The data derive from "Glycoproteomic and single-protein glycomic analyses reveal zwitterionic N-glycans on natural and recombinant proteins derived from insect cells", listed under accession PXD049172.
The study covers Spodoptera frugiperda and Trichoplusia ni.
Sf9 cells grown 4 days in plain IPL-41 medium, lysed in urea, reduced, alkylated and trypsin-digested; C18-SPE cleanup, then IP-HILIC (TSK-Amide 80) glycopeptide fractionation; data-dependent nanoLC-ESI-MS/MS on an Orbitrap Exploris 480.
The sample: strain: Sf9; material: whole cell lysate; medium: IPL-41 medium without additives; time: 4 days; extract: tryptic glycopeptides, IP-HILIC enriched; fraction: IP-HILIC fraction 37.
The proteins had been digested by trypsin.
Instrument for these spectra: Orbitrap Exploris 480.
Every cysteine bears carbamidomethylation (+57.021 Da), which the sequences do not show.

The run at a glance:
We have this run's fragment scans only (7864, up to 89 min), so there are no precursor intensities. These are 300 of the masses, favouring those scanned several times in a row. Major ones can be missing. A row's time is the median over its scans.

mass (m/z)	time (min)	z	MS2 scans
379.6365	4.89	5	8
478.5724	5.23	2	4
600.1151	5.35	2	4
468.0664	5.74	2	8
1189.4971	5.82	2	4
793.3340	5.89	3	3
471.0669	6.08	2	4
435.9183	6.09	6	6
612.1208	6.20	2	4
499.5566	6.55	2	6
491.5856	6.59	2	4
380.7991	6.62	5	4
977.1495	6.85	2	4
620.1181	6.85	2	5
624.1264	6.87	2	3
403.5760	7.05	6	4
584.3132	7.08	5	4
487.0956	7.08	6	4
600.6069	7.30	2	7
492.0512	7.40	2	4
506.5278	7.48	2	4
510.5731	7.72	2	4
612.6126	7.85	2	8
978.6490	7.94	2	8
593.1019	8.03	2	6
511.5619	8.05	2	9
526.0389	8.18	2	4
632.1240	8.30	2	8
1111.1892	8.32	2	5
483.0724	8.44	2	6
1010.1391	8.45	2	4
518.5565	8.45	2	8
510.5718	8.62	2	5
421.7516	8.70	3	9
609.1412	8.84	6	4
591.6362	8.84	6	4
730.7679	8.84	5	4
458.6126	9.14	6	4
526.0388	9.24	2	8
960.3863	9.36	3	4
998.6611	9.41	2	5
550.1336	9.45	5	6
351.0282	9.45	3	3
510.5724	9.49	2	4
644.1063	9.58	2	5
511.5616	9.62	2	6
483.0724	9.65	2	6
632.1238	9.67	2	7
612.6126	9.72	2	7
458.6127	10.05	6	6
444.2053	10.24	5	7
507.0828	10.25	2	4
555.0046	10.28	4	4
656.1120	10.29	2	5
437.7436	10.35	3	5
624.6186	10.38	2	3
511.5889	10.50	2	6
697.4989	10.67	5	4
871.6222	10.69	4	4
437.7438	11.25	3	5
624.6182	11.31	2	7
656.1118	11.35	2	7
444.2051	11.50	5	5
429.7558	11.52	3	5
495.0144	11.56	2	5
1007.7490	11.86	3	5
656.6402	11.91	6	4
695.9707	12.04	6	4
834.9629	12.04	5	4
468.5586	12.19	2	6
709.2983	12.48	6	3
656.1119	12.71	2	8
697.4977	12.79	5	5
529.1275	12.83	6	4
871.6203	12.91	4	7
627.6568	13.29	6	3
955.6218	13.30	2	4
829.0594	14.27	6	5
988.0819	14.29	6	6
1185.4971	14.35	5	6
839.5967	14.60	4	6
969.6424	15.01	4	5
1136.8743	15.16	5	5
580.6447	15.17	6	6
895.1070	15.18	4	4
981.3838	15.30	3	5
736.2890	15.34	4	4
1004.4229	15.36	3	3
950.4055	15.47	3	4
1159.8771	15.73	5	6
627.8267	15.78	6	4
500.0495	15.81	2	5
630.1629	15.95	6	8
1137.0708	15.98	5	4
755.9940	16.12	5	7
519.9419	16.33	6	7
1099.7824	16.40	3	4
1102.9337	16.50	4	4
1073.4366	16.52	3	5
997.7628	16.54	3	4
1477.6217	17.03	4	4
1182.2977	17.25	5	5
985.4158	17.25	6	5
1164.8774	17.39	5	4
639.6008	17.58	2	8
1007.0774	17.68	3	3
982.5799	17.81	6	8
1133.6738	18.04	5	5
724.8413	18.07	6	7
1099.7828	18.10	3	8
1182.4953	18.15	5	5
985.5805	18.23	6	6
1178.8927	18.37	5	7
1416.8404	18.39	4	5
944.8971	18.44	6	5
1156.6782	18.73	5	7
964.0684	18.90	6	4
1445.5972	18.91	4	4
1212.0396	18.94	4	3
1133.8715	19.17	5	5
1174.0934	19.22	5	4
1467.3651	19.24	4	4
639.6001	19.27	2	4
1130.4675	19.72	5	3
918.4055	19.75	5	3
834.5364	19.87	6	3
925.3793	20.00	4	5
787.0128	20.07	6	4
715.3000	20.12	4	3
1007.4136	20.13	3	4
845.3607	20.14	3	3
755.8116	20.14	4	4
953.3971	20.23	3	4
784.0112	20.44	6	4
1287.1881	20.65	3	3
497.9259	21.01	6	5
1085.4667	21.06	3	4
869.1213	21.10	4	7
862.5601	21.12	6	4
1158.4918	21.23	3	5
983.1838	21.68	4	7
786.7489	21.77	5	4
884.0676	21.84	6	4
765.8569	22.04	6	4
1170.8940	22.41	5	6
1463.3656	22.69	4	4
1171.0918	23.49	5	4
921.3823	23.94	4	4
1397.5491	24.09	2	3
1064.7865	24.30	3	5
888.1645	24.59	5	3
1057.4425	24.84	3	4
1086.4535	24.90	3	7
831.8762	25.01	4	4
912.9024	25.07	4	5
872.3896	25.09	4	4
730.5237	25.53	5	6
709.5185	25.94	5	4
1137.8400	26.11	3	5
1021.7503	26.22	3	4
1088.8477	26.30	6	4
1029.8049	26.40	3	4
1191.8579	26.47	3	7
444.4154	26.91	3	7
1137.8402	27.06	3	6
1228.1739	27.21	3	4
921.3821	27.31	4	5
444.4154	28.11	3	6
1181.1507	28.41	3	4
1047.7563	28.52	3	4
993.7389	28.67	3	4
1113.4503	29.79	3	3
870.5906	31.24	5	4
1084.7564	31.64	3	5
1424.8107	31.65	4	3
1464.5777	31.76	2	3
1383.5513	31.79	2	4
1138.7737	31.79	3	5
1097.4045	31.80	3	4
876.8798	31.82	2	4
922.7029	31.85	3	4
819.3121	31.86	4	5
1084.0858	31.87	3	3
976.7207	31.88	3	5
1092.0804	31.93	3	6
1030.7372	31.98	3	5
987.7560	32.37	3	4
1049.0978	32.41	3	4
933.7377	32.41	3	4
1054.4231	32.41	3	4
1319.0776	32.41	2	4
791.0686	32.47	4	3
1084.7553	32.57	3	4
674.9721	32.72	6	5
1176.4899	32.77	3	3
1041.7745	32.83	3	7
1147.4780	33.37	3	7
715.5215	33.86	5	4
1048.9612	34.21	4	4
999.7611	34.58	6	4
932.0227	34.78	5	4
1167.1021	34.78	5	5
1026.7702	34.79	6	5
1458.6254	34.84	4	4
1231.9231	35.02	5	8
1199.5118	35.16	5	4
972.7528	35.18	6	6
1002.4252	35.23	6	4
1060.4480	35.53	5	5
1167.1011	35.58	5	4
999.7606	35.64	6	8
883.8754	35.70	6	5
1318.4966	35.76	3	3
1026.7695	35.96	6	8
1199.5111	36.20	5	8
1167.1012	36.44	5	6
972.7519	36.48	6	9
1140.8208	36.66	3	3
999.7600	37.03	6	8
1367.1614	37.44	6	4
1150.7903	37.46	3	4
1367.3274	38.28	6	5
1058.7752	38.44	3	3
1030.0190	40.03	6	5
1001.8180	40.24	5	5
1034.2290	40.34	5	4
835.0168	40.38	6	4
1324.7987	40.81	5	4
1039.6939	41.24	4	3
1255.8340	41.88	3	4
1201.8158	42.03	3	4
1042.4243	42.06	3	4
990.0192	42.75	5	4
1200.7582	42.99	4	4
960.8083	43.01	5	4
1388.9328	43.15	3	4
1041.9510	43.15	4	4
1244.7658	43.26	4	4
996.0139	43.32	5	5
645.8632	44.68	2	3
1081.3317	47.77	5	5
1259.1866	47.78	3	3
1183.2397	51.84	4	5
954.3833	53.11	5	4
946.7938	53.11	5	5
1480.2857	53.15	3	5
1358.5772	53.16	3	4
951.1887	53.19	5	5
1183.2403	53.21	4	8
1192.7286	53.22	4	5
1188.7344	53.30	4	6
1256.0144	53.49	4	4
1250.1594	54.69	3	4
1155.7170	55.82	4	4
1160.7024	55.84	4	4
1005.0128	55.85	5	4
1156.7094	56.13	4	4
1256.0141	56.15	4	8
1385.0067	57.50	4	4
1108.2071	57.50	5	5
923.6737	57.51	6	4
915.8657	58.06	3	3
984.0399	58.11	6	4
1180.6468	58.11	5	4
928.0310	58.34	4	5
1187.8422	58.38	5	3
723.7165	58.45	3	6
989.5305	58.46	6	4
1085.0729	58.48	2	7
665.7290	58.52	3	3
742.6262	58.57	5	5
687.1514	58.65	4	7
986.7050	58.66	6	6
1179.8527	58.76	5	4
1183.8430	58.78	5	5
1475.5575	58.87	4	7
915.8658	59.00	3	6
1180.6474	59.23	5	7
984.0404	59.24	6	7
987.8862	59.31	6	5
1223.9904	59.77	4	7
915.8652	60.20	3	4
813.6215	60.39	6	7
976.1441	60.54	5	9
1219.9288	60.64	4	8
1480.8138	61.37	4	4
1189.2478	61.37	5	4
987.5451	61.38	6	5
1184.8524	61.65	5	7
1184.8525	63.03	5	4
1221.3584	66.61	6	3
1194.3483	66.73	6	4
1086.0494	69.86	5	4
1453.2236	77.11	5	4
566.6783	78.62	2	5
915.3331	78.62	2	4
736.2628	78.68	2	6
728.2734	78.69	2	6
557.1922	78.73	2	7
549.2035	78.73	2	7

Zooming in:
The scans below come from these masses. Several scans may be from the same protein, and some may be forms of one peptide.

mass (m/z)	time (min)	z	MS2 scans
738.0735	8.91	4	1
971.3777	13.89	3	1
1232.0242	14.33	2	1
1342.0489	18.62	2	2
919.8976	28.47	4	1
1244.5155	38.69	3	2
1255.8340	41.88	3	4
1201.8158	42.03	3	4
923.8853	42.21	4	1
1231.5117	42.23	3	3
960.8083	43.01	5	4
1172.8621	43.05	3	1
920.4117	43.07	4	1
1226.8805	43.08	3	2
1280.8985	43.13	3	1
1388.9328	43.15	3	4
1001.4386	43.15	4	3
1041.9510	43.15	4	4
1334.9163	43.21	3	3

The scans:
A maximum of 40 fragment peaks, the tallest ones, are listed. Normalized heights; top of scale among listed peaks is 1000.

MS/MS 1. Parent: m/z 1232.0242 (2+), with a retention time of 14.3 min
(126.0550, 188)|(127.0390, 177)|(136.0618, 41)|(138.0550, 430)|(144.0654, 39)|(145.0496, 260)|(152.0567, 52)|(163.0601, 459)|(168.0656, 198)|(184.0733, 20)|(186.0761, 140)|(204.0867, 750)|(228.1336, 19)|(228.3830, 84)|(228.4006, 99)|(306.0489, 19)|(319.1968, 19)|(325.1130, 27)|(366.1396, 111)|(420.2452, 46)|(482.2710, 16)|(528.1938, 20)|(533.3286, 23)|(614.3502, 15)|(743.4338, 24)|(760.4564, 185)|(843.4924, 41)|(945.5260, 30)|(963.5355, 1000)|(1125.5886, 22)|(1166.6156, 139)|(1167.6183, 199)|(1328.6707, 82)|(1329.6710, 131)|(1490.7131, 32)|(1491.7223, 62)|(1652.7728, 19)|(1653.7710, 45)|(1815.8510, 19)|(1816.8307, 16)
Ion assignments: 319.1968 (y(3) +ATK); 420.2452 (y(4) +T); 533.3286 (y(5) +I); 228.1336 (b(2) +LN); 614.3502 (b(6)); 138.0550 (HexNAc fragment); 144.0654 (HexNAc fragment); 168.0656 (HexNAc-2H2O); 186.0761 (HexNAc-H2O); 204.0867 (HexNAc); 366.1396 (HexHexNAc); 482.2710 (Y1^2+); 528.1938 (Hex2HexNAc); 760.4564 (Y0); 963.5355 (Y1); 1166.6156 (Y2); 1328.6707 (Y3); 1490.7131 (Y4); 1652.7728 (Y5); 1167.6183 (Y2 isotope); 1329.6710 (Y3 isotope)
Best candidate: LN[+1702.5813]ITATK
Conf.: 90%

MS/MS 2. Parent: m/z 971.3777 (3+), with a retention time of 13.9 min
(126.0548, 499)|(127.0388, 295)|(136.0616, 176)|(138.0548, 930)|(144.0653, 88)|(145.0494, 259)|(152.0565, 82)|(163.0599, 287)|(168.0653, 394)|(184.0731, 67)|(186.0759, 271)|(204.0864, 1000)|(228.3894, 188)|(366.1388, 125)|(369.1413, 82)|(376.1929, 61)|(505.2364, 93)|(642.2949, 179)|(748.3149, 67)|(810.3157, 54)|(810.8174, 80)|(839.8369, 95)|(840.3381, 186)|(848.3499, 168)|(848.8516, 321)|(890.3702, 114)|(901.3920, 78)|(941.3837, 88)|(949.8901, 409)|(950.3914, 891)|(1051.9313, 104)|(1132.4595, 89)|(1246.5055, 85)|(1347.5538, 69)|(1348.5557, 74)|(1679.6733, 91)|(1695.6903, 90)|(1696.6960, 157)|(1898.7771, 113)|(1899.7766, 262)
Ion assignments: 376.1929 (y(3) +NSR); 505.2364 (y(4) +E); 642.2949 (y(5) +H); 901.3920 (y(7) +CV); 1132.4595 (y(9) +CA); 1246.5055 (y(10) +N); 1347.5538 (y(11) +T); 184.0731 (b(2)-H2O); 138.0548 (HexNAc fragment); 144.0653 (HexNAc fragment); 168.0653 (HexNAc-2H2O); 186.0759 (HexNAc-H2O); 204.0864 (HexNAc); 366.1388 (HexHexNAc); 848.3499 (Y0^2+); 949.8901 (Y1^2+); 1695.6903 (Y0); 1898.7771 (Y1); 848.8516 (Y0^2+ isotope); 950.3914 (Y1^2+ isotope); 1348.5557 (y(11) isotope); 1696.6960 (Y0 isotope)
Best candidate: SN[+1216.4229]FTNCACVHENSR
Conf.: 90%

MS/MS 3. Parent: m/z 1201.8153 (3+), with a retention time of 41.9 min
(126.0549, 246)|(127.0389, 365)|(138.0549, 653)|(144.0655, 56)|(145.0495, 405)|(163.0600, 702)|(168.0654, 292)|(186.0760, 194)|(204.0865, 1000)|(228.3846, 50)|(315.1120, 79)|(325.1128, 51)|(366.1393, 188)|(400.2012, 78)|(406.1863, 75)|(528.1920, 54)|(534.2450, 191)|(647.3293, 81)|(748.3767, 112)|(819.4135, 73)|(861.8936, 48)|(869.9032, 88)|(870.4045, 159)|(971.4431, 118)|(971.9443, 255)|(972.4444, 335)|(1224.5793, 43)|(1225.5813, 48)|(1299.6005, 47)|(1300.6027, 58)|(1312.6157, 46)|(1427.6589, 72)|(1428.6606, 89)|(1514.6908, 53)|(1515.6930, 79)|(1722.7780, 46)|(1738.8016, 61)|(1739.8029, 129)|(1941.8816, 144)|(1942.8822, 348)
Ion assignments: 406.1863 (y(3) +ACR); 534.2450 (y(5) +GA); 647.3293 (y(6) +L); 748.3767 (y(7) +T); 819.4135 (y(8) +A); 1224.5793 (y(12)); 315.1120 (b(3) +CGP); 138.0549 (HexNAc fragment); 144.0655 (HexNAc fragment); 168.0654 (HexNAc-2H2O); 186.0760 (HexNAc-H2O); 204.0865 (HexNAc); 366.1393 (HexHexNAc); 528.1920 (Hex2HexNAc); 869.9032 (Y0^2+); 971.4431 (Y1^2+); 1738.8016 (Y0); 1941.8816 (Y1); 870.4045 (Y0^2+ isotope); 971.9443 (Y1^2+ isotope); 972.4444 (Y1^2+ 2nd isotope); 1225.5813 (y(12) isotope)
Best candidate: CGPLSGAYN[+1864.6342]ATLGAACR
Conf.: 90%

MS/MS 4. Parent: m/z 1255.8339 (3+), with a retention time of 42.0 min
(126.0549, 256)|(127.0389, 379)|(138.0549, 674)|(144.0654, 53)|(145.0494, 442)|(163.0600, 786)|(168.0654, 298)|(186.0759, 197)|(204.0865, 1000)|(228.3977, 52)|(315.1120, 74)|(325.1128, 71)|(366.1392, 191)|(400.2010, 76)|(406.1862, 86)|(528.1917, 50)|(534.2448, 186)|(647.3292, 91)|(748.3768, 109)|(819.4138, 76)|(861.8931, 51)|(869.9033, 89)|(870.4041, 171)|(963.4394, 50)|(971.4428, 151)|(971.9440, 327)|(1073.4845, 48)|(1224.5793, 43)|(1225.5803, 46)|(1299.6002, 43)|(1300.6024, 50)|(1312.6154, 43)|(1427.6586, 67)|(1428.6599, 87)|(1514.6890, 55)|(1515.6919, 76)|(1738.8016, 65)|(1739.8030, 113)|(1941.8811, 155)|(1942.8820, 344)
Ion assignments: 406.1862 (y(3) +ACR); 534.2448 (y(5) +GA); 647.3292 (y(6) +L); 748.3768 (y(7) +T); 819.4138 (y(8) +A); 1224.5793 (y(12)); 315.1120 (b(3) +CGP); 138.0549 (HexNAc fragment); 144.0654 (HexNAc fragment); 168.0654 (HexNAc-2H2O); 186.0759 (HexNAc-H2O); 204.0865 (HexNAc); 366.1392 (HexHexNAc); 528.1917 (Hex2HexNAc); 869.9033 (Y0^2+); 971.4428 (Y1^2+); 1738.8016 (Y0); 1941.8811 (Y1); 870.4041 (Y0^2+ isotope); 971.9440 (Y1^2+ isotope); 1225.5803 (y(12) isotope); 1739.8030 (Y0 isotope); 1942.8820 (Y1 isotope)
Best candidate: CGPLSGAYN[+2026.6870]ATLGAACR
Conf.: 90%

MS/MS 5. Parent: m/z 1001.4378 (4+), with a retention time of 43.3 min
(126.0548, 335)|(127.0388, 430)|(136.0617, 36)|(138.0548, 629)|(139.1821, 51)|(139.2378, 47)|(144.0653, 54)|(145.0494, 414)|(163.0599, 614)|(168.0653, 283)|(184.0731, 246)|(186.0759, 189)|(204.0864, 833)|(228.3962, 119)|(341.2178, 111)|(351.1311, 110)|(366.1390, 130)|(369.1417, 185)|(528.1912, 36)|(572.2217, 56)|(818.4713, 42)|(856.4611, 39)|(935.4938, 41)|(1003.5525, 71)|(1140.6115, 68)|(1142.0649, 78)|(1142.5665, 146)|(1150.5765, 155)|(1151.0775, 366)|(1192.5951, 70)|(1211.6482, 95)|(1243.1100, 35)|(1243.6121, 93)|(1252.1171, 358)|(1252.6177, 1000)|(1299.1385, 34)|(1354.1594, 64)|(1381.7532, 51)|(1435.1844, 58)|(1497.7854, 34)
Ion assignments: 818.4713 (y(8)); 1003.5525 (y(10) +NA); 1140.6115 (y(11) +H); 1211.6482 (y(12) +A); 1381.7532 (y(14) +AV); 138.0548 (HexNAc fragment); 144.0653 (HexNAc fragment); 168.0653 (HexNAc-2H2O); 186.0759 (HexNAc-H2O); 204.0864 (HexNAc); 366.1390 (HexHexNAc); 528.1912 (Hex2HexNAc); 1150.5765 (Y0^2+); 1252.1171 (Y1^2+); 1151.0775 (Y0^2+ isotope); 1252.6177 (Y1^2+ isotope)
Best candidate: STENGTLTDAVAHNAGSLTITAR with an N-glycan of about 1703 Da, composition not settled
Conf.: 90%

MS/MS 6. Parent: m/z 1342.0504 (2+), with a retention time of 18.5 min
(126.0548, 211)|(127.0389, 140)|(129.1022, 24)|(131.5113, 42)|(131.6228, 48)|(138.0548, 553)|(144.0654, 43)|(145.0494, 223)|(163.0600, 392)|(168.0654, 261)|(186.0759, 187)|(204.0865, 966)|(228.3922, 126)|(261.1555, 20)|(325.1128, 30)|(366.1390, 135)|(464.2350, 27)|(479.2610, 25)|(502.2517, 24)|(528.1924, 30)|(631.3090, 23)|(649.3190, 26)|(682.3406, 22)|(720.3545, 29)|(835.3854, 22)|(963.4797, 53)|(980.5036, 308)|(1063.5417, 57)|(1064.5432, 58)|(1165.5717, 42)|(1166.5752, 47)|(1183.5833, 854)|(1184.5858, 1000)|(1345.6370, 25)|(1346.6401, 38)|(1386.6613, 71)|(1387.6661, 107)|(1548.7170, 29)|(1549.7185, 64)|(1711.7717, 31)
Ion assignments: 261.1555 (y(2) +NK); 479.2610 (y(4) +FA); 502.2517 (b(5)); 649.3190 (b(6) +F); 720.3545 (b(7) +A); 129.1022 (y(1)-H2O); 631.3090 (b(6)-H2O); 138.0548 (HexNAc fragment); 144.0654 (HexNAc fragment); 168.0654 (HexNAc-2H2O); 186.0759 (HexNAc-H2O); 204.0865 (HexNAc); 366.1390 (HexHexNAc); 528.1924 (Hex2HexNAc); 980.5036 (Y0); 1183.5833 (Y1); 1386.6613 (Y2); 1548.7170 (Y3); 1184.5858 (Y1 isotope); 1387.6661 (Y2 isotope)
Best candidate: ATSLEFAN[+1702.5813]K
Conf.: 90%

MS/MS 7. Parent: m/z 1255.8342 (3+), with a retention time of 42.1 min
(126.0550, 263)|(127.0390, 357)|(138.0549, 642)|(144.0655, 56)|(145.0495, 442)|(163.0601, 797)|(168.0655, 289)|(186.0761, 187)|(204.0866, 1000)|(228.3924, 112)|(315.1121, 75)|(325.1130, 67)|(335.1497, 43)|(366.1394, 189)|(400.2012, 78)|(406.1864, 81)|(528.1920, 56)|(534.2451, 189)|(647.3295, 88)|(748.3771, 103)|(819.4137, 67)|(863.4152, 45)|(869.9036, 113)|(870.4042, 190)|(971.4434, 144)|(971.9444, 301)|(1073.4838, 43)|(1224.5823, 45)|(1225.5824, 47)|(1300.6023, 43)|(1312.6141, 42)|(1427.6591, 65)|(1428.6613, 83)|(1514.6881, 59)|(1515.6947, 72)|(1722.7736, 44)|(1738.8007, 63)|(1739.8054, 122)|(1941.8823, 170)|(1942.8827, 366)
Ion assignments: 335.1497 (y(2) +CR); 406.1864 (y(3) +A); 534.2451 (y(5) +GA); 647.3295 (y(6) +L); 748.3771 (y(7) +T); 819.4137 (y(8) +A); 1224.5823 (y(12)); 315.1121 (b(3) +CGP); 138.0549 (HexNAc fragment); 144.0655 (HexNAc fragment); 168.0655 (HexNAc-2H2O); 186.0761 (HexNAc-H2O); 204.0866 (HexNAc); 366.1394 (HexHexNAc); 528.1920 (Hex2HexNAc); 869.9036 (Y0^2+); 971.4434 (Y1^2+); 1738.8007 (Y0); 1941.8823 (Y1); 870.4042 (Y0^2+ isotope); 971.9444 (Y1^2+ isotope); 1225.5824 (y(12) isotope); 1739.8054 (Y0 isotope); 1942.8827 (Y1 isotope)
Best candidate: CGPLSGAYN[+2026.6870]ATLGAACR
Conf.: 90%

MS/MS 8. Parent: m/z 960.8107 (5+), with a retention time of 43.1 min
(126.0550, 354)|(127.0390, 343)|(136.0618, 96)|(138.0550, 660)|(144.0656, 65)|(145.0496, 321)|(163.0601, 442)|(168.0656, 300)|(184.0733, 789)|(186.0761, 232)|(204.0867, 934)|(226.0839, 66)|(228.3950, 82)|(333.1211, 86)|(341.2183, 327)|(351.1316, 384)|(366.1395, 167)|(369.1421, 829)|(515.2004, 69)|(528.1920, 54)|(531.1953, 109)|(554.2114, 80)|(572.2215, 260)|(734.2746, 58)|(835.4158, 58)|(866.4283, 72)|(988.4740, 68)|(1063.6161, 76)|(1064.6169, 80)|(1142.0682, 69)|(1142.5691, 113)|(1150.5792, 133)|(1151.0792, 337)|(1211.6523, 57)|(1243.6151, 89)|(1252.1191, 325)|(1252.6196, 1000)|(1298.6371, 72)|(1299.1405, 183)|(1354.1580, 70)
Ion assignments: no ion series assigned
Best candidate: unidentified

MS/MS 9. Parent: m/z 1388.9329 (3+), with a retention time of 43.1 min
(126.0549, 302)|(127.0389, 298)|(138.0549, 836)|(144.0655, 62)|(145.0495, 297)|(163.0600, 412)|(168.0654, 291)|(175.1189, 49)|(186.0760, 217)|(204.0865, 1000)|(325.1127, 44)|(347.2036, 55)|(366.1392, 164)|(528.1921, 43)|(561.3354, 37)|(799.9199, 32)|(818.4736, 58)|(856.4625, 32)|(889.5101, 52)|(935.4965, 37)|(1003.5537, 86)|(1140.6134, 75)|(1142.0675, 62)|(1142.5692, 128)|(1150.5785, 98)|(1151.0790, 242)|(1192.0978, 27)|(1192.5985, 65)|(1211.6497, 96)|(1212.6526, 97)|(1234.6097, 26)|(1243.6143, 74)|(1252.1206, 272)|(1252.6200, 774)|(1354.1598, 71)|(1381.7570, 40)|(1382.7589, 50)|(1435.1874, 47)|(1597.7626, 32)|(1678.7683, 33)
Ion assignments: 175.1189 (y(1) +R); 347.2036 (y(3) +TA); 561.3354 (y(5) +TI); 818.4736 (y(8) +GSL); 889.5101 (y(9) +A); 1003.5537 (y(10) +N); 1140.6134 (y(11) +H); 1211.6497 (y(12) +A); 1381.7570 (y(14) +AV); 138.0549 (HexNAc fragment); 144.0655 (HexNAc fragment); 168.0654 (HexNAc-2H2O); 186.0760 (HexNAc-H2O); 204.0865 (HexNAc); 366.1392 (HexHexNAc); 528.1921 (Hex2HexNAc); 1150.5785 (Y0^2+); 1252.1206 (Y1^2+); 1151.0790 (Y0^2+ isotope); 1212.6526 (y(12) isotope); 1252.6200 (Y1^2+ isotope); 1382.7589 (y(14) isotope)
Best candidate: STEN[+1864.6342]GTLTDAVAHNAGSLTITAR
Conf.: 90%

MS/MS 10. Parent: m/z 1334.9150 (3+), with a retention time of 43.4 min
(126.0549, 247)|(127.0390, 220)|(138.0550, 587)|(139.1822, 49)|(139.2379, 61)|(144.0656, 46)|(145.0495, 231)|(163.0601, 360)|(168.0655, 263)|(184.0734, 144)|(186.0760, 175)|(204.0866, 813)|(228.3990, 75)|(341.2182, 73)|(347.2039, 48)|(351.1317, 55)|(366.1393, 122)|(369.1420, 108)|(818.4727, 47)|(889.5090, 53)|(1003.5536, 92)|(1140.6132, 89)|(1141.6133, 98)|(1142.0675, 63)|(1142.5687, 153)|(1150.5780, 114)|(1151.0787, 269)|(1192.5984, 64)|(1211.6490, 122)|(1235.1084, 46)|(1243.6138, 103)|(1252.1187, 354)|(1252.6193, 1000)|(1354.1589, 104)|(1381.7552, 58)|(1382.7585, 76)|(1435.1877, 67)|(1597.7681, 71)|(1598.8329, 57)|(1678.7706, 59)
Ion assignments: 347.2039 (y(3) +TAR); 818.4727 (y(8)); 889.5090 (y(9) +A); 1003.5536 (y(10) +N); 1140.6132 (y(11) +H); 1211.6490 (y(12) +A); 1381.7552 (y(14) +AV); 138.0550 (HexNAc fragment); 144.0656 (HexNAc fragment); 168.0655 (HexNAc-2H2O); 186.0760 (HexNAc-H2O); 204.0866 (HexNAc); 366.1393 (HexHexNAc); 1150.5780 (Y0^2+); 1252.1187 (Y1^2+); 1141.6133 (y(11) isotope); 1151.0787 (Y0^2+ isotope); 1252.6193 (Y1^2+ isotope); 1382.7585 (y(14) isotope)
Best candidate: STEN[+1702.5813]GTLTDAVAHNAGSLTITAR
Conf.: 90%

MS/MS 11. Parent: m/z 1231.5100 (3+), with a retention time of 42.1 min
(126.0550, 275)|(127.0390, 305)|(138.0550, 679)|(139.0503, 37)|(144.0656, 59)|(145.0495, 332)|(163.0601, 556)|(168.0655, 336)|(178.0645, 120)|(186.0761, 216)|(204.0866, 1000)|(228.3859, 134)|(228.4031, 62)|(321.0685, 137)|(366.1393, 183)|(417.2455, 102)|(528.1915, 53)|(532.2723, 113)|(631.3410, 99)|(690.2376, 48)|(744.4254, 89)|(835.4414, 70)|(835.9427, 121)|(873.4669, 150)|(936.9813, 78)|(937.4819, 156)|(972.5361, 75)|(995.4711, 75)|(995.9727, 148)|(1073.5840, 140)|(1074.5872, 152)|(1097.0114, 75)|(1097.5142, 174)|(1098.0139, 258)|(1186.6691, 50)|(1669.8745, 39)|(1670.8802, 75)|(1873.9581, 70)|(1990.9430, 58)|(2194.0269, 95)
Ion assignments: 417.2455 (y(4)); 532.2723 (y(5) +D); 631.3410 (y(6) +V); 744.4254 (y(7) +I); 873.4669 (y(8) +E); 972.5361 (y(9) +V); 1073.5840 (y(10) +T); 1186.6691 (y(11) +L); 1669.8745 (y(16)); 835.4414 (y(16)^2+); 321.0685 (b(2) +CC); 690.2376 (b(6)); 138.0550 (HexNAc fragment); 144.0656 (HexNAc fragment); 168.0655 (HexNAc-2H2O); 186.0761 (HexNAc-H2O); 204.0866 (HexNAc); 366.1393 (HexHexNAc); 528.1915 (Hex2HexNAc); 995.4711 (Y0^2+); 1097.0114 (Y1^2+); 835.9427 (y(16)^2+ isotope); 995.9727 (Y0^2+ isotope); 1074.5872 (y(10) isotope); 1097.5142 (Y1^2+ isotope); 1098.0139 (Y1^2+ 2nd isotope); 1670.8802 (y(16) isotope)
Best candidate: CCPSGQN[+1702.5813]LTVEIVDGNVK
Conf.: 90%

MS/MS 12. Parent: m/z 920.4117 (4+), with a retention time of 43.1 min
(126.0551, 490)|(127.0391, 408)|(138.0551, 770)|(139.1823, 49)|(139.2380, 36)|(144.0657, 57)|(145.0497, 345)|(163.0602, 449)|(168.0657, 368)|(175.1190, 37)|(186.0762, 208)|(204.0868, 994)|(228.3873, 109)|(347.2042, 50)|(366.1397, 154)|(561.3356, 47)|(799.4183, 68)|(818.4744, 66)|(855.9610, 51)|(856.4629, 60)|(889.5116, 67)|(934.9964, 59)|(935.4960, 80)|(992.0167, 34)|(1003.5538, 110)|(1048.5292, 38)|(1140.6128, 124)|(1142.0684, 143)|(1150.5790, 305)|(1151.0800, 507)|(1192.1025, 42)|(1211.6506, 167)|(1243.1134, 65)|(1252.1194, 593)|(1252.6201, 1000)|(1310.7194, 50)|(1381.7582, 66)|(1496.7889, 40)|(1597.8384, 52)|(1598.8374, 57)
Ion assignments: 175.1190 (y(1) +R); 347.2042 (y(3) +TA); 561.3356 (y(5) +TI); 818.4744 (y(8) +GSL); 889.5116 (y(9) +A); 1003.5538 (y(10) +N); 1140.6128 (y(11) +H); 1211.6506 (y(12) +A); 1310.7194 (y(13) +V); 1381.7582 (y(14) +A); 1496.7889 (y(15) +D); 1597.8384 (y(16) +T); 799.4183 (y(16)^2+); 855.9610 (y(17)^2+ +L); 934.9964 (y(19)^2+ +GT); 992.0167 (y(20)^2+ +N); 138.0551 (HexNAc fragment); 144.0657 (HexNAc fragment); 168.0657 (HexNAc-2H2O); 186.0762 (HexNAc-H2O); 204.0868 (HexNAc); 366.1397 (HexHexNAc); 1150.5790 (Y0^2+); 1252.1194 (Y1^2+); 856.4629 (y(17)^2+ isotope); 935.4960 (y(19)^2+ isotope); 1151.0800 (Y0^2+ isotope); 1252.6201 (Y1^2+ isotope); 1598.8374 (y(16) isotope)
Best candidate: STEN[+1378.4757]GTLTDAVAHNAGSLTITAR
Conf.: 90%

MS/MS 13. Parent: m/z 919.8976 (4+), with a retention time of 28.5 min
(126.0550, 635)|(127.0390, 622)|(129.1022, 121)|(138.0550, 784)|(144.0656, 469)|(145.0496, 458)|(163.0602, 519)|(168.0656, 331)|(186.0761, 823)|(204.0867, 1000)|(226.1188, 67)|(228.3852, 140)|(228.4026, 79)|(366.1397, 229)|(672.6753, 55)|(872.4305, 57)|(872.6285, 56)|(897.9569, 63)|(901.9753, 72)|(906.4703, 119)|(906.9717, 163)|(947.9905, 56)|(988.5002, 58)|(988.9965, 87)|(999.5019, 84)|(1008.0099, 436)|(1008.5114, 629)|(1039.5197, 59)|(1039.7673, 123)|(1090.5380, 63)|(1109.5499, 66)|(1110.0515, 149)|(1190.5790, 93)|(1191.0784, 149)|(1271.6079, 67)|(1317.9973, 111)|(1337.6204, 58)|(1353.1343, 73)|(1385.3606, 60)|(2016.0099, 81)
Ion assignments: no ion series assigned
Best candidate: no peptide assigned

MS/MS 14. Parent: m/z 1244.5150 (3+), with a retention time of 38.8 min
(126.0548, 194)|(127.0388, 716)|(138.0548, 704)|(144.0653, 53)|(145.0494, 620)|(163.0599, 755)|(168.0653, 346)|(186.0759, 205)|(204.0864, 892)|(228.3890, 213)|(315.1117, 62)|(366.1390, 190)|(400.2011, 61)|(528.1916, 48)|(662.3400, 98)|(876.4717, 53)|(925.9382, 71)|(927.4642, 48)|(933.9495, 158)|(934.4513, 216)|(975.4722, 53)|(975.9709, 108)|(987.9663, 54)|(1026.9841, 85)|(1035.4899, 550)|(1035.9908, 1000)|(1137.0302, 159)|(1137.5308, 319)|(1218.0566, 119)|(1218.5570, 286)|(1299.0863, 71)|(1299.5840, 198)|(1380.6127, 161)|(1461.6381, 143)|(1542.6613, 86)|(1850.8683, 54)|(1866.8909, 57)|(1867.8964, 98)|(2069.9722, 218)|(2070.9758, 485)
Ion assignments: no ion series assigned
Best candidate: no reliable match

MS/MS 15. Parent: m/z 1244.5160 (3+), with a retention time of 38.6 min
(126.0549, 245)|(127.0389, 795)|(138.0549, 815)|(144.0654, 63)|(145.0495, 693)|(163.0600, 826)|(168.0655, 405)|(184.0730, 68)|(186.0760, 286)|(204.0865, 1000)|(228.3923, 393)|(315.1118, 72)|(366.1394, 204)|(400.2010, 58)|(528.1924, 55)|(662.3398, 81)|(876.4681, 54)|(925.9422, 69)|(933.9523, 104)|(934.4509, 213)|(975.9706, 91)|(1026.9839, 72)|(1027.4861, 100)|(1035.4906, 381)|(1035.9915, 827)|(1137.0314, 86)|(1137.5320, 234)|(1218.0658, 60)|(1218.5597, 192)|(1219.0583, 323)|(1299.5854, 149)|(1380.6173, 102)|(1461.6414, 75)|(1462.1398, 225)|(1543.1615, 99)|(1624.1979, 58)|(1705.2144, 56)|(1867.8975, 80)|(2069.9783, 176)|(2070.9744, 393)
Ion assignments: no ion series assigned
Best candidate: no reliable match

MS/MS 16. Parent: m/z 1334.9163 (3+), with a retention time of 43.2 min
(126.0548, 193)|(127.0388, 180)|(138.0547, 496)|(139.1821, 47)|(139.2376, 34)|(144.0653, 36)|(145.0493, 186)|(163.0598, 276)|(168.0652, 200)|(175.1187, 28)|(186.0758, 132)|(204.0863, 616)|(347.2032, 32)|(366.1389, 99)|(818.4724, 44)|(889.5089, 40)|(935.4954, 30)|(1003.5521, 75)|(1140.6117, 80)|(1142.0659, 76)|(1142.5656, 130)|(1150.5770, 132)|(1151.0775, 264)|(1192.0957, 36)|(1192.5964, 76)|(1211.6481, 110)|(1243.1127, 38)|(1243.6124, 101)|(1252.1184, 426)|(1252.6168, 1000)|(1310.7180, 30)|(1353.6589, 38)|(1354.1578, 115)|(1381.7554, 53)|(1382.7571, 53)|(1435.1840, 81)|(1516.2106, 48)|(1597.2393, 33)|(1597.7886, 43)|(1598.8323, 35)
Ion assignments: 175.1187 (y(1) +R); 347.2032 (y(3) +TA); 818.4724 (y(8)); 889.5089 (y(9) +A); 1003.5521 (y(10) +N); 1140.6117 (y(11) +H); 1211.6481 (y(12) +A); 1310.7180 (y(13) +V); 1381.7554 (y(14) +A); 138.0547 (HexNAc fragment); 144.0653 (HexNAc fragment); 168.0652 (HexNAc-2H2O); 186.0758 (HexNAc-H2O); 204.0863 (HexNAc); 366.1389 (HexHexNAc); 1150.5770 (Y0^2+); 1252.1184 (Y1^2+); 1353.6589 (Y2^2+); 1151.0775 (Y0^2+ isotope); 1252.6168 (Y1^2+ isotope); 1354.1578 (Y2^2+ isotope); 1382.7571 (y(14) isotope)
Best candidate: STEN[+1702.5813]GTLTDAVAHNAGSLTITAR
Conf.: 90%

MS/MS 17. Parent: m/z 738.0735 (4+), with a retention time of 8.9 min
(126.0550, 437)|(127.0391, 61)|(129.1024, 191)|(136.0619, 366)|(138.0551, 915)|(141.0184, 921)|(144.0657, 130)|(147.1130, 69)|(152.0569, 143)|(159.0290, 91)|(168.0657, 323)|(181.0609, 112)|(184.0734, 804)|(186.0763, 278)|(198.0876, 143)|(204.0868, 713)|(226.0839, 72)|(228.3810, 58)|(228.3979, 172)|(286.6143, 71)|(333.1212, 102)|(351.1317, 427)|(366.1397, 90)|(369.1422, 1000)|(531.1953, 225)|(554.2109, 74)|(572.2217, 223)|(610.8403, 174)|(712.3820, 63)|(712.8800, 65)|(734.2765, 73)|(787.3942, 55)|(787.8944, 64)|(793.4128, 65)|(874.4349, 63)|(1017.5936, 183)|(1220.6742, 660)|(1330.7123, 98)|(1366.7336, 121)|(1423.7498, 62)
Ion assignments: no ion series assigned
Best candidate: unknown

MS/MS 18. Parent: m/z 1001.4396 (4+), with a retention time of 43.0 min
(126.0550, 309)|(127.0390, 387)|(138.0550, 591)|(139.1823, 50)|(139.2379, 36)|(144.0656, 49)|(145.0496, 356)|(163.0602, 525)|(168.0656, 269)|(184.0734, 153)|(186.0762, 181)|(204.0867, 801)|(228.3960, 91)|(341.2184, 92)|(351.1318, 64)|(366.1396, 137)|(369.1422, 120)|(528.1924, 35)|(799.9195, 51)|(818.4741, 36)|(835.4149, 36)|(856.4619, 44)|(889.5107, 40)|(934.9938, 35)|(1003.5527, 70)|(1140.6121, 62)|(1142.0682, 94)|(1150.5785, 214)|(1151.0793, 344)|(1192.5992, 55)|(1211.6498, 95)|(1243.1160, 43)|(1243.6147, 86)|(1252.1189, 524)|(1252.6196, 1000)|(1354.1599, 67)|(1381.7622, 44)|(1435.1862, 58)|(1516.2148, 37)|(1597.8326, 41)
Ion assignments: 818.4741 (y(8)); 889.5107 (y(9) +A); 1003.5527 (y(10) +N); 1140.6121 (y(11) +H); 1211.6498 (y(12) +A); 1381.7622 (y(14) +AV); 1597.8326 (y(16) +TD); 934.9938 (y(19)^2+ +GTL); 138.0550 (HexNAc fragment); 144.0656 (HexNAc fragment); 168.0656 (HexNAc-2H2O); 186.0762 (HexNAc-H2O); 204.0867 (HexNAc); 366.1396 (HexHexNAc); 528.1924 (Hex2HexNAc); 1150.5785 (Y0^2+); 1252.1189 (Y1^2+); 1151.0793 (Y0^2+ isotope); 1252.6196 (Y1^2+ isotope)
Best candidate: STEN[+1702.5813]GTLTDAVAHNAGSLTITAR
Conf.: 90%

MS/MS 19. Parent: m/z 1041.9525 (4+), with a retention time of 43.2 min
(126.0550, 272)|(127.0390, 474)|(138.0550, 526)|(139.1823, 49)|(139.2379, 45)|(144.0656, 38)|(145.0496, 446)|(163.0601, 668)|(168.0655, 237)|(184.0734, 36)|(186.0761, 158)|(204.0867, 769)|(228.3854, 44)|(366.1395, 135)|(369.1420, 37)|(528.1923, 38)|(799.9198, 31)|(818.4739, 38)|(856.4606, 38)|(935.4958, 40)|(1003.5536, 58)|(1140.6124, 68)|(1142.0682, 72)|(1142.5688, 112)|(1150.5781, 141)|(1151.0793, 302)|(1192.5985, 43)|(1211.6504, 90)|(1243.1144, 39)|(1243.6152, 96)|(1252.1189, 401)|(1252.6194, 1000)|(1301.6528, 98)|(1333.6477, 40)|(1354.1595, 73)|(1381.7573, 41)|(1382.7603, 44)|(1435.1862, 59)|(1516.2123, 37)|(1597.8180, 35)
Ion assignments: 818.4739 (y(8)); 1003.5536 (y(10) +NA); 1140.6124 (y(11) +H); 1211.6504 (y(12) +A); 1381.7573 (y(14) +AV); 1597.8180 (y(16) +TD); 138.0550 (HexNAc fragment); 144.0656 (HexNAc fragment); 168.0655 (HexNAc-2H2O); 186.0761 (HexNAc-H2O); 204.0867 (HexNAc); 366.1395 (HexHexNAc); 528.1923 (Hex2HexNAc); 1150.5781 (Y0^2+); 1252.1189 (Y1^2+); 1151.0793 (Y0^2+ isotope); 1252.6194 (Y1^2+ isotope); 1382.7603 (y(14) isotope)
Best candidate: STEN[+1864.6342]GTLTDAVAHNAGSLTITAR
Conf.: 90%

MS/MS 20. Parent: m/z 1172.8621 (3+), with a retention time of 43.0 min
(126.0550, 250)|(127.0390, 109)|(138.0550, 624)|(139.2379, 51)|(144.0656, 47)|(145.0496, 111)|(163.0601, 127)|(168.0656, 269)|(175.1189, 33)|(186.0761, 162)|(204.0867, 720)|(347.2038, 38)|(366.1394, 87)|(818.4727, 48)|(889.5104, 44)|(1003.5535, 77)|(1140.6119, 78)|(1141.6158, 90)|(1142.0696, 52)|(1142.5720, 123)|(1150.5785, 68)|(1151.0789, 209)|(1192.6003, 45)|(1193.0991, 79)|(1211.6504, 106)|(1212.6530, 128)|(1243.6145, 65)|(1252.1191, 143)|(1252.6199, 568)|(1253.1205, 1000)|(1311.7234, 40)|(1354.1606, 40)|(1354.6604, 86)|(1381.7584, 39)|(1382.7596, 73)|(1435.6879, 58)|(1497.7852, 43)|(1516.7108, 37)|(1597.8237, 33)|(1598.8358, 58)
Ion assignments: 175.1189 (y(1) +R); 347.2038 (y(3) +TA); 818.4727 (y(8)); 889.5104 (y(9) +A); 1003.5535 (y(10) +N); 1140.6119 (y(11) +H); 1211.6504 (y(12) +A); 1381.7584 (y(14) +AV); 1597.8237 (y(16) +TD); 138.0550 (HexNAc fragment); 144.0656 (HexNAc fragment); 168.0656 (HexNAc-2H2O); 186.0761 (HexNAc-H2O); 204.0867 (HexNAc); 366.1394 (HexHexNAc); 1150.5785 (Y0^2+); 1252.1191 (Y1^2+); 1141.6158 (y(11) isotope); 1212.6530 (y(12) isotope); 1598.8358 (y(16) isotope)
Best candidate: STEN[+1216.4229]GTLTDAVAHNAGSLTITAR
Conf.: 90%

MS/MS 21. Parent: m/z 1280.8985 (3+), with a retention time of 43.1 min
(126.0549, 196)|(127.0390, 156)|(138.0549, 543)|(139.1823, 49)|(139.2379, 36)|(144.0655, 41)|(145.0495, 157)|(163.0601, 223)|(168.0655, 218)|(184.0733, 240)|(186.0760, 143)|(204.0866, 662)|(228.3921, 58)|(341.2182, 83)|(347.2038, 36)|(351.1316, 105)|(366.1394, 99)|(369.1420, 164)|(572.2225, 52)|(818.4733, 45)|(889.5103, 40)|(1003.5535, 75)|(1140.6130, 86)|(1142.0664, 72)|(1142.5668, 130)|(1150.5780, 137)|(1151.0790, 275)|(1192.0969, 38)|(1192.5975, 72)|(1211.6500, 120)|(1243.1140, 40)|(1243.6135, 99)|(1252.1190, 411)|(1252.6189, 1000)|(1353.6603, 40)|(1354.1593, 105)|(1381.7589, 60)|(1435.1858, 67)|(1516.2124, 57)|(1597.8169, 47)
Ion assignments: 347.2038 (y(3) +TAR); 818.4733 (y(8)); 889.5103 (y(9) +A); 1003.5535 (y(10) +N); 1140.6130 (y(11) +H); 1211.6500 (y(12) +A); 1381.7589 (y(14) +AV); 1597.8169 (y(16) +TD); 138.0549 (HexNAc fragment); 144.0655 (HexNAc fragment); 168.0655 (HexNAc-2H2O); 186.0760 (HexNAc-H2O); 204.0866 (HexNAc); 366.1394 (HexHexNAc); 1150.5780 (Y0^2+); 1252.1190 (Y1^2+); 1353.6603 (Y2^2+); 1151.0790 (Y0^2+ isotope); 1252.6189 (Y1^2+ isotope); 1354.1593 (Y2^2+ isotope)
Best candidate: STEN[+1540.5285]GTLTDAVAHNAGSLTITAR
Conf.: 90%

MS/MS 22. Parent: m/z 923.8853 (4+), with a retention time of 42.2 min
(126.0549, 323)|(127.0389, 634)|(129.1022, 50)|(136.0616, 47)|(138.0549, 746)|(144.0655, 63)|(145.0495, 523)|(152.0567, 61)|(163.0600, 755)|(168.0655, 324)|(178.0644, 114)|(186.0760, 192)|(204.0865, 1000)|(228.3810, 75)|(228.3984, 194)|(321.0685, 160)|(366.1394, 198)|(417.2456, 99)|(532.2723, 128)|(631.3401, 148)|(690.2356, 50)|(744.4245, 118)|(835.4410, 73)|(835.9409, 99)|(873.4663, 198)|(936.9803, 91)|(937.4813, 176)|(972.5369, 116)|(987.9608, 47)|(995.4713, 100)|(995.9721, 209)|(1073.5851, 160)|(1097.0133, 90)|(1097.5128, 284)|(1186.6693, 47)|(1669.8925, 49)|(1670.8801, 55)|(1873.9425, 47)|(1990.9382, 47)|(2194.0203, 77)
Ion assignments: 417.2456 (y(4)); 532.2723 (y(5) +D); 631.3401 (y(6) +V); 744.4245 (y(7) +I); 873.4663 (y(8) +E); 972.5369 (y(9) +V); 1073.5851 (y(10) +T); 1186.6693 (y(11) +L); 835.4410 (y(16)^2+); 321.0685 (b(2) +CC); 690.2356 (b(6)); 129.1022 (y(1)-H2O); 138.0549 (HexNAc fragment); 144.0655 (HexNAc fragment); 168.0655 (HexNAc-2H2O); 186.0760 (HexNAc-H2O); 204.0865 (HexNAc); 366.1394 (HexHexNAc); 995.4713 (Y0^2+); 1097.0133 (Y1^2+); 835.9409 (y(16)^2+ isotope); 995.9721 (Y0^2+ isotope)
Best candidate: CCPSGQN[+1702.5813]LTVEIVDGNVK
Conf.: 90%

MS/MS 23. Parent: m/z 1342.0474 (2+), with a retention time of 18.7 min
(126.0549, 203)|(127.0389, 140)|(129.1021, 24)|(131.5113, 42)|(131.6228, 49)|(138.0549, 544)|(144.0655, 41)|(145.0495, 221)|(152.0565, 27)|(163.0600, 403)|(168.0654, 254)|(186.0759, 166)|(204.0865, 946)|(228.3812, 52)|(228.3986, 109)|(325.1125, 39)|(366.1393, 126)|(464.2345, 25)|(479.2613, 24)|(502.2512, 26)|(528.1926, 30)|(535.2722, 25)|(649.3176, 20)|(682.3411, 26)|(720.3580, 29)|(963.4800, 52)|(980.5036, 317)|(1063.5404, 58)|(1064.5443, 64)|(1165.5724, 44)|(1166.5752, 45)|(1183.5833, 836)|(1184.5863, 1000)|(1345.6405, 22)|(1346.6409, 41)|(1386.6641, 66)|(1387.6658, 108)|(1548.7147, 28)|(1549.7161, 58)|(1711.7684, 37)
Ion assignments: 479.2613 (y(4)); 502.2512 (b(5)); 649.3176 (b(6) +F); 720.3580 (b(7) +A); 129.1021 (y(1)-H2O); 138.0549 (HexNAc fragment); 144.0655 (HexNAc fragment); 168.0654 (HexNAc-2H2O); 186.0759 (HexNAc-H2O); 204.0865 (HexNAc); 366.1393 (HexHexNAc); 528.1926 (Hex2HexNAc); 980.5036 (Y0); 1183.5833 (Y1); 1386.6641 (Y2); 1548.7147 (Y3); 1184.5863 (Y1 isotope); 1387.6658 (Y2 isotope)
Best candidate: ATSLEFAN[+1702.5813]K
Conf.: 90%

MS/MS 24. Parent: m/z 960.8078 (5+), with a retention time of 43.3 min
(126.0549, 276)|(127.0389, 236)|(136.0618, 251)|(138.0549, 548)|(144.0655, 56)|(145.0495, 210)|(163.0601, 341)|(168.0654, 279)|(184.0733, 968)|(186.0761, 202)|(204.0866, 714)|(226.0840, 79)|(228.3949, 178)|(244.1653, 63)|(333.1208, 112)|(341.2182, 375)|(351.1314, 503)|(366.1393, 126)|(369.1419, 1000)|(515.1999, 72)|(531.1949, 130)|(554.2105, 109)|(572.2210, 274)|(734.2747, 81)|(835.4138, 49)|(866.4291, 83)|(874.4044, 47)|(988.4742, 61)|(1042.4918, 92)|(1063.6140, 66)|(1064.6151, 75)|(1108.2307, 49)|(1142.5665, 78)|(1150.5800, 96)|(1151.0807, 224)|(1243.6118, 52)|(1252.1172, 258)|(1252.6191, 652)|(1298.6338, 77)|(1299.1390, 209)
Ion assignments: no ion series assigned
Best candidate: unassigned

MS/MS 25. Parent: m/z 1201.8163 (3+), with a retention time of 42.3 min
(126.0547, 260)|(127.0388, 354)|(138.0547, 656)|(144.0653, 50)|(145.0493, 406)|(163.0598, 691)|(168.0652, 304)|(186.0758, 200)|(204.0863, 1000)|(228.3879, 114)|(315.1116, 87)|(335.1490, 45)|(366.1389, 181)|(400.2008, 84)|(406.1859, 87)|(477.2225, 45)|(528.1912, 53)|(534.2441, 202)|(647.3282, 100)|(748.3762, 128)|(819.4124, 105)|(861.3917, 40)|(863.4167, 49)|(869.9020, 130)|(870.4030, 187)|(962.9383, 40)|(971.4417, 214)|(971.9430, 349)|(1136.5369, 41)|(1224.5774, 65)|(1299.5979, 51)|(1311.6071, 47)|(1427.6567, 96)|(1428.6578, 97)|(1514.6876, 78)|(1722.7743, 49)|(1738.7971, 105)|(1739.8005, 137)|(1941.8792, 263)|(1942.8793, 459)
Ion assignments: 335.1490 (y(2) +CR); 406.1859 (y(3) +A); 477.2225 (y(4) +A); 534.2441 (y(5) +G); 647.3282 (y(6) +L); 748.3762 (y(7) +T); 819.4124 (y(8) +A); 1224.5774 (y(12)); 1311.6071 (y(13) +S); 315.1116 (b(3) +CGP); 138.0547 (HexNAc fragment); 144.0653 (HexNAc fragment); 168.0652 (HexNAc-2H2O); 186.0758 (HexNAc-H2O); 204.0863 (HexNAc); 366.1389 (HexHexNAc); 528.1912 (Hex2HexNAc); 869.9020 (Y0^2+); 971.4417 (Y1^2+); 1738.7971 (Y0); 1941.8792 (Y1); 870.4030 (Y0^2+ isotope); 971.9430 (Y1^2+ isotope); 1739.8005 (Y0 isotope); 1942.8793 (Y1 isotope)
Best candidate: CGPLSGAYN[+1864.6342]ATLGAACR
Conf.: 90%

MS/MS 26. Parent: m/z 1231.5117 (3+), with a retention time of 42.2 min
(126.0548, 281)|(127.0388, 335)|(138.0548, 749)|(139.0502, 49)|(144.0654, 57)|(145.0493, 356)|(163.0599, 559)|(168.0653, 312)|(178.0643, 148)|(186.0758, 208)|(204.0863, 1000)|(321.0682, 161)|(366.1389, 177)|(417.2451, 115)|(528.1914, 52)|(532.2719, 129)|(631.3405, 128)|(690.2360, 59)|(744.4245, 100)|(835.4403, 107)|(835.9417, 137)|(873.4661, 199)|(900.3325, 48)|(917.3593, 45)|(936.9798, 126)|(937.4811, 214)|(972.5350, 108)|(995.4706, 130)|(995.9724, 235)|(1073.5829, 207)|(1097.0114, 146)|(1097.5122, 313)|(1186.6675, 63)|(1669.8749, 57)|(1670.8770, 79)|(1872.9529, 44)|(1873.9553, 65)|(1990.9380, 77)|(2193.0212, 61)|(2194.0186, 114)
Ion assignments: 417.2451 (y(4)); 532.2719 (y(5) +D); 631.3405 (y(6) +V); 744.4245 (y(7) +I); 873.4661 (y(8) +E); 972.5350 (y(9) +V); 1073.5829 (y(10) +T); 1186.6675 (y(11) +L); 1669.8749 (y(16)); 835.4403 (y(16)^2+); 321.0682 (b(2) +CC); 690.2360 (b(6)); 917.3593 (b(8) +NL); 900.3325 (b(8)-NH3); 138.0548 (HexNAc fragment); 144.0654 (HexNAc fragment); 168.0653 (HexNAc-2H2O); 186.0758 (HexNAc-H2O); 204.0863 (HexNAc); 366.1389 (HexHexNAc); 528.1914 (Hex2HexNAc); 995.4706 (Y0^2+); 1097.0114 (Y1^2+); 2193.0212 (Y1); 835.9417 (y(16)^2+ isotope); 995.9724 (Y0^2+ isotope); 1097.5122 (Y1^2+ isotope); 1670.8770 (y(16) isotope); 2194.0186 (Y1 isotope)
Best candidate: CCPSGQN[+1702.5813]LTVEIVDGNVK
Conf.: 90%

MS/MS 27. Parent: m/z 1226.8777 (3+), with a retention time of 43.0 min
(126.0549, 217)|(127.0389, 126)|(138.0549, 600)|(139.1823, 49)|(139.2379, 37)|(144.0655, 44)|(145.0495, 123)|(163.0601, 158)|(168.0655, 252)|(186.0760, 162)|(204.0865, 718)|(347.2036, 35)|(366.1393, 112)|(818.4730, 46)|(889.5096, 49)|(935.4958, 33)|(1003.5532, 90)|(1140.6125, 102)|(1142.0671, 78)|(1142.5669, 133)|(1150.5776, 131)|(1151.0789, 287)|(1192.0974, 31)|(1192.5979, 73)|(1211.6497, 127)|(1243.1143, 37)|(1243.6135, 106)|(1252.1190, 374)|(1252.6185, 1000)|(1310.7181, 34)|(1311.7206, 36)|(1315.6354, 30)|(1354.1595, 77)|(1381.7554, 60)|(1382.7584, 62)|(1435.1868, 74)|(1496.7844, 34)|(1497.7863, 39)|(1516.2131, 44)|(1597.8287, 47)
Ion assignments: 347.2036 (y(3) +TAR); 818.4730 (y(8)); 889.5096 (y(9) +A); 1003.5532 (y(10) +N); 1140.6125 (y(11) +H); 1211.6497 (y(12) +A); 1310.7181 (y(13) +V); 1381.7554 (y(14) +A); 1496.7844 (y(15) +D); 1597.8287 (y(16) +T); 138.0549 (HexNAc fragment); 144.0655 (HexNAc fragment); 168.0655 (HexNAc-2H2O); 186.0760 (HexNAc-H2O); 204.0865 (HexNAc); 366.1393 (HexHexNAc); 1150.5776 (Y0^2+); 1252.1190 (Y1^2+); 1151.0789 (Y0^2+ isotope); 1252.6185 (Y1^2+ isotope); 1311.7206 (y(13) isotope); 1382.7584 (y(14) isotope); 1497.7863 (y(15) isotope)
Best candidate: STEN[+1378.4757]GTLTDAVAHNAGSLTITAR
Conf.: 90%

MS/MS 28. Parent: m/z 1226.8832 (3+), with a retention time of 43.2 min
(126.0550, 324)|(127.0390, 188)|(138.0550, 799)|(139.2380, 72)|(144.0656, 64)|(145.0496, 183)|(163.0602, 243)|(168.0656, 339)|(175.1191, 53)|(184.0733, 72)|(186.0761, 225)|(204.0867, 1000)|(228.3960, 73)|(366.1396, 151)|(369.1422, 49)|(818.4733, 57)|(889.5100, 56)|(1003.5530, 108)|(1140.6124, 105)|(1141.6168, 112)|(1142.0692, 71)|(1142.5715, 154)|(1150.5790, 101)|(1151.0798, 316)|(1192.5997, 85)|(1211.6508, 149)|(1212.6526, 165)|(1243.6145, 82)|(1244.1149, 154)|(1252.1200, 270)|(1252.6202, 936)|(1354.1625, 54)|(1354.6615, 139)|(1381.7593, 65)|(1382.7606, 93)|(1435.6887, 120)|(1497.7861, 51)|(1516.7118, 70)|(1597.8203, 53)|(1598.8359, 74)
Ion assignments: 175.1191 (y(1) +R); 818.4733 (y(8)); 889.5100 (y(9) +A); 1003.5530 (y(10) +N); 1140.6124 (y(11) +H); 1211.6508 (y(12) +A); 1381.7593 (y(14) +AV); 1597.8203 (y(16) +TD); 138.0550 (HexNAc fragment); 144.0656 (HexNAc fragment); 168.0656 (HexNAc-2H2O); 186.0761 (HexNAc-H2O); 204.0867 (HexNAc); 366.1396 (HexHexNAc); 1150.5790 (Y0^2+); 1252.1200 (Y1^2+); 1141.6168 (y(11) isotope); 1212.6526 (y(12) isotope); 1382.7606 (y(14) isotope); 1598.8359 (y(16) isotope)
Best candidate: STEN[+1378.4757]GTLTDAVAHNAGSLTITAR
Conf.: 90%

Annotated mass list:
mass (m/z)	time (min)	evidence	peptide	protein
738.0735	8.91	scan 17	no label	-
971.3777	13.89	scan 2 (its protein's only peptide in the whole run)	SN[+1216.4229]FTNCACVHENSR	SFRICE_000085 (A0A2H1X2V4) (rests on one peptide)
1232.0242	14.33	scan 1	LN[+1702.5813]ITATK	Prominin-like protein isoform X1 (A0A9R0E8B7)
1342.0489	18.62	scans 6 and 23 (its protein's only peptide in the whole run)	ATSLEFAN[+1702.5813]K	Tenascin-like protein (A0A9R0E8I2) (rests on one peptide)
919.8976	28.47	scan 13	no label	-
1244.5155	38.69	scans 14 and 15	no label	-
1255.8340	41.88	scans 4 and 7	CGPLSGAYN[+2026.6870]ATLGAACR	Prominin-like protein isoform X1 (A0A9R0E8B7)
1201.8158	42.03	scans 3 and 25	CGPLSGAYN[+1864.6342]ATLGAACR	Prominin-like protein isoform X1 (A0A9R0E8B7)
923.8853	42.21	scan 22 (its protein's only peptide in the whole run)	CCPSGQN[+1702.5813]LTVEIVDGNVK	G-protein coupled receptor Mth2 (A0A9R0E5R8) (rests on one peptide)
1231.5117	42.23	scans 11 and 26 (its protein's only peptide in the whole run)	CCPSGQN[+1702.5813]LTVEIVDGNVK	G-protein coupled receptor Mth2 (A0A9R0E5R8) (rests on one peptide)
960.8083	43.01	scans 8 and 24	no label	-
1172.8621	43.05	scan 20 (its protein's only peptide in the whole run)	STEN[+1216.4229]GTLTDAVAHNAGSLTITAR	Nuclear pore membrane glycoprotein 210 (A0A9R0ETW6) (rests on one peptide)
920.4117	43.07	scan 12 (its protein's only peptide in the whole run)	STEN[+1378.4757]GTLTDAVAHNAGSLTITAR	Nuclear pore membrane glycoprotein 210 (A0A9R0ETW6) (rests on one peptide)
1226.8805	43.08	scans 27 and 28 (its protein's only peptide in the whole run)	STEN[+1378.4757]GTLTDAVAHNAGSLTITAR	Nuclear pore membrane glycoprotein 210 (A0A9R0ETW6) (rests on one peptide)
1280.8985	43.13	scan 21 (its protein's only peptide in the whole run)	STEN[+1540.5285]GTLTDAVAHNAGSLTITAR	Nuclear pore membrane glycoprotein 210 (A0A9R0ETW6) (rests on one peptide)
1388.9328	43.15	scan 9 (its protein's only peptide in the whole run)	STEN[+1864.6342]GTLTDAVAHNAGSLTITAR	Nuclear pore membrane glycoprotein 210 (A0A9R0ETW6) (rests on one peptide)
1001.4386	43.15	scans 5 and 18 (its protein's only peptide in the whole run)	STENGTLTDAVAHNAGSLTITAR, glycosylated (about 1703 Da of glycan, composition uncertain)	Nuclear pore membrane glycoprotein 210 (A0A9R0ETW6) (rests on one peptide)
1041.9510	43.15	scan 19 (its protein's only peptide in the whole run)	STEN[+1864.6342]GTLTDAVAHNAGSLTITAR	Nuclear pore membrane glycoprotein 210 (A0A9R0ETW6) (rests on one peptide)
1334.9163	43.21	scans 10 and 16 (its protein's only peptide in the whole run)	STEN[+1702.5813]GTLTDAVAHNAGSLTITAR	Nuclear pore membrane glycoprotein 210 (A0A9R0ETW6) (rests on one peptide)

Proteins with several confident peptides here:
- Scans 1, 3, 4, 7 and 25: 2 peptides of Prominin-like protein isoform X1 (LOC118264558, A0A9R0E8B7). These scans cover residues 708-714 and 785-801 of its 1125 residues.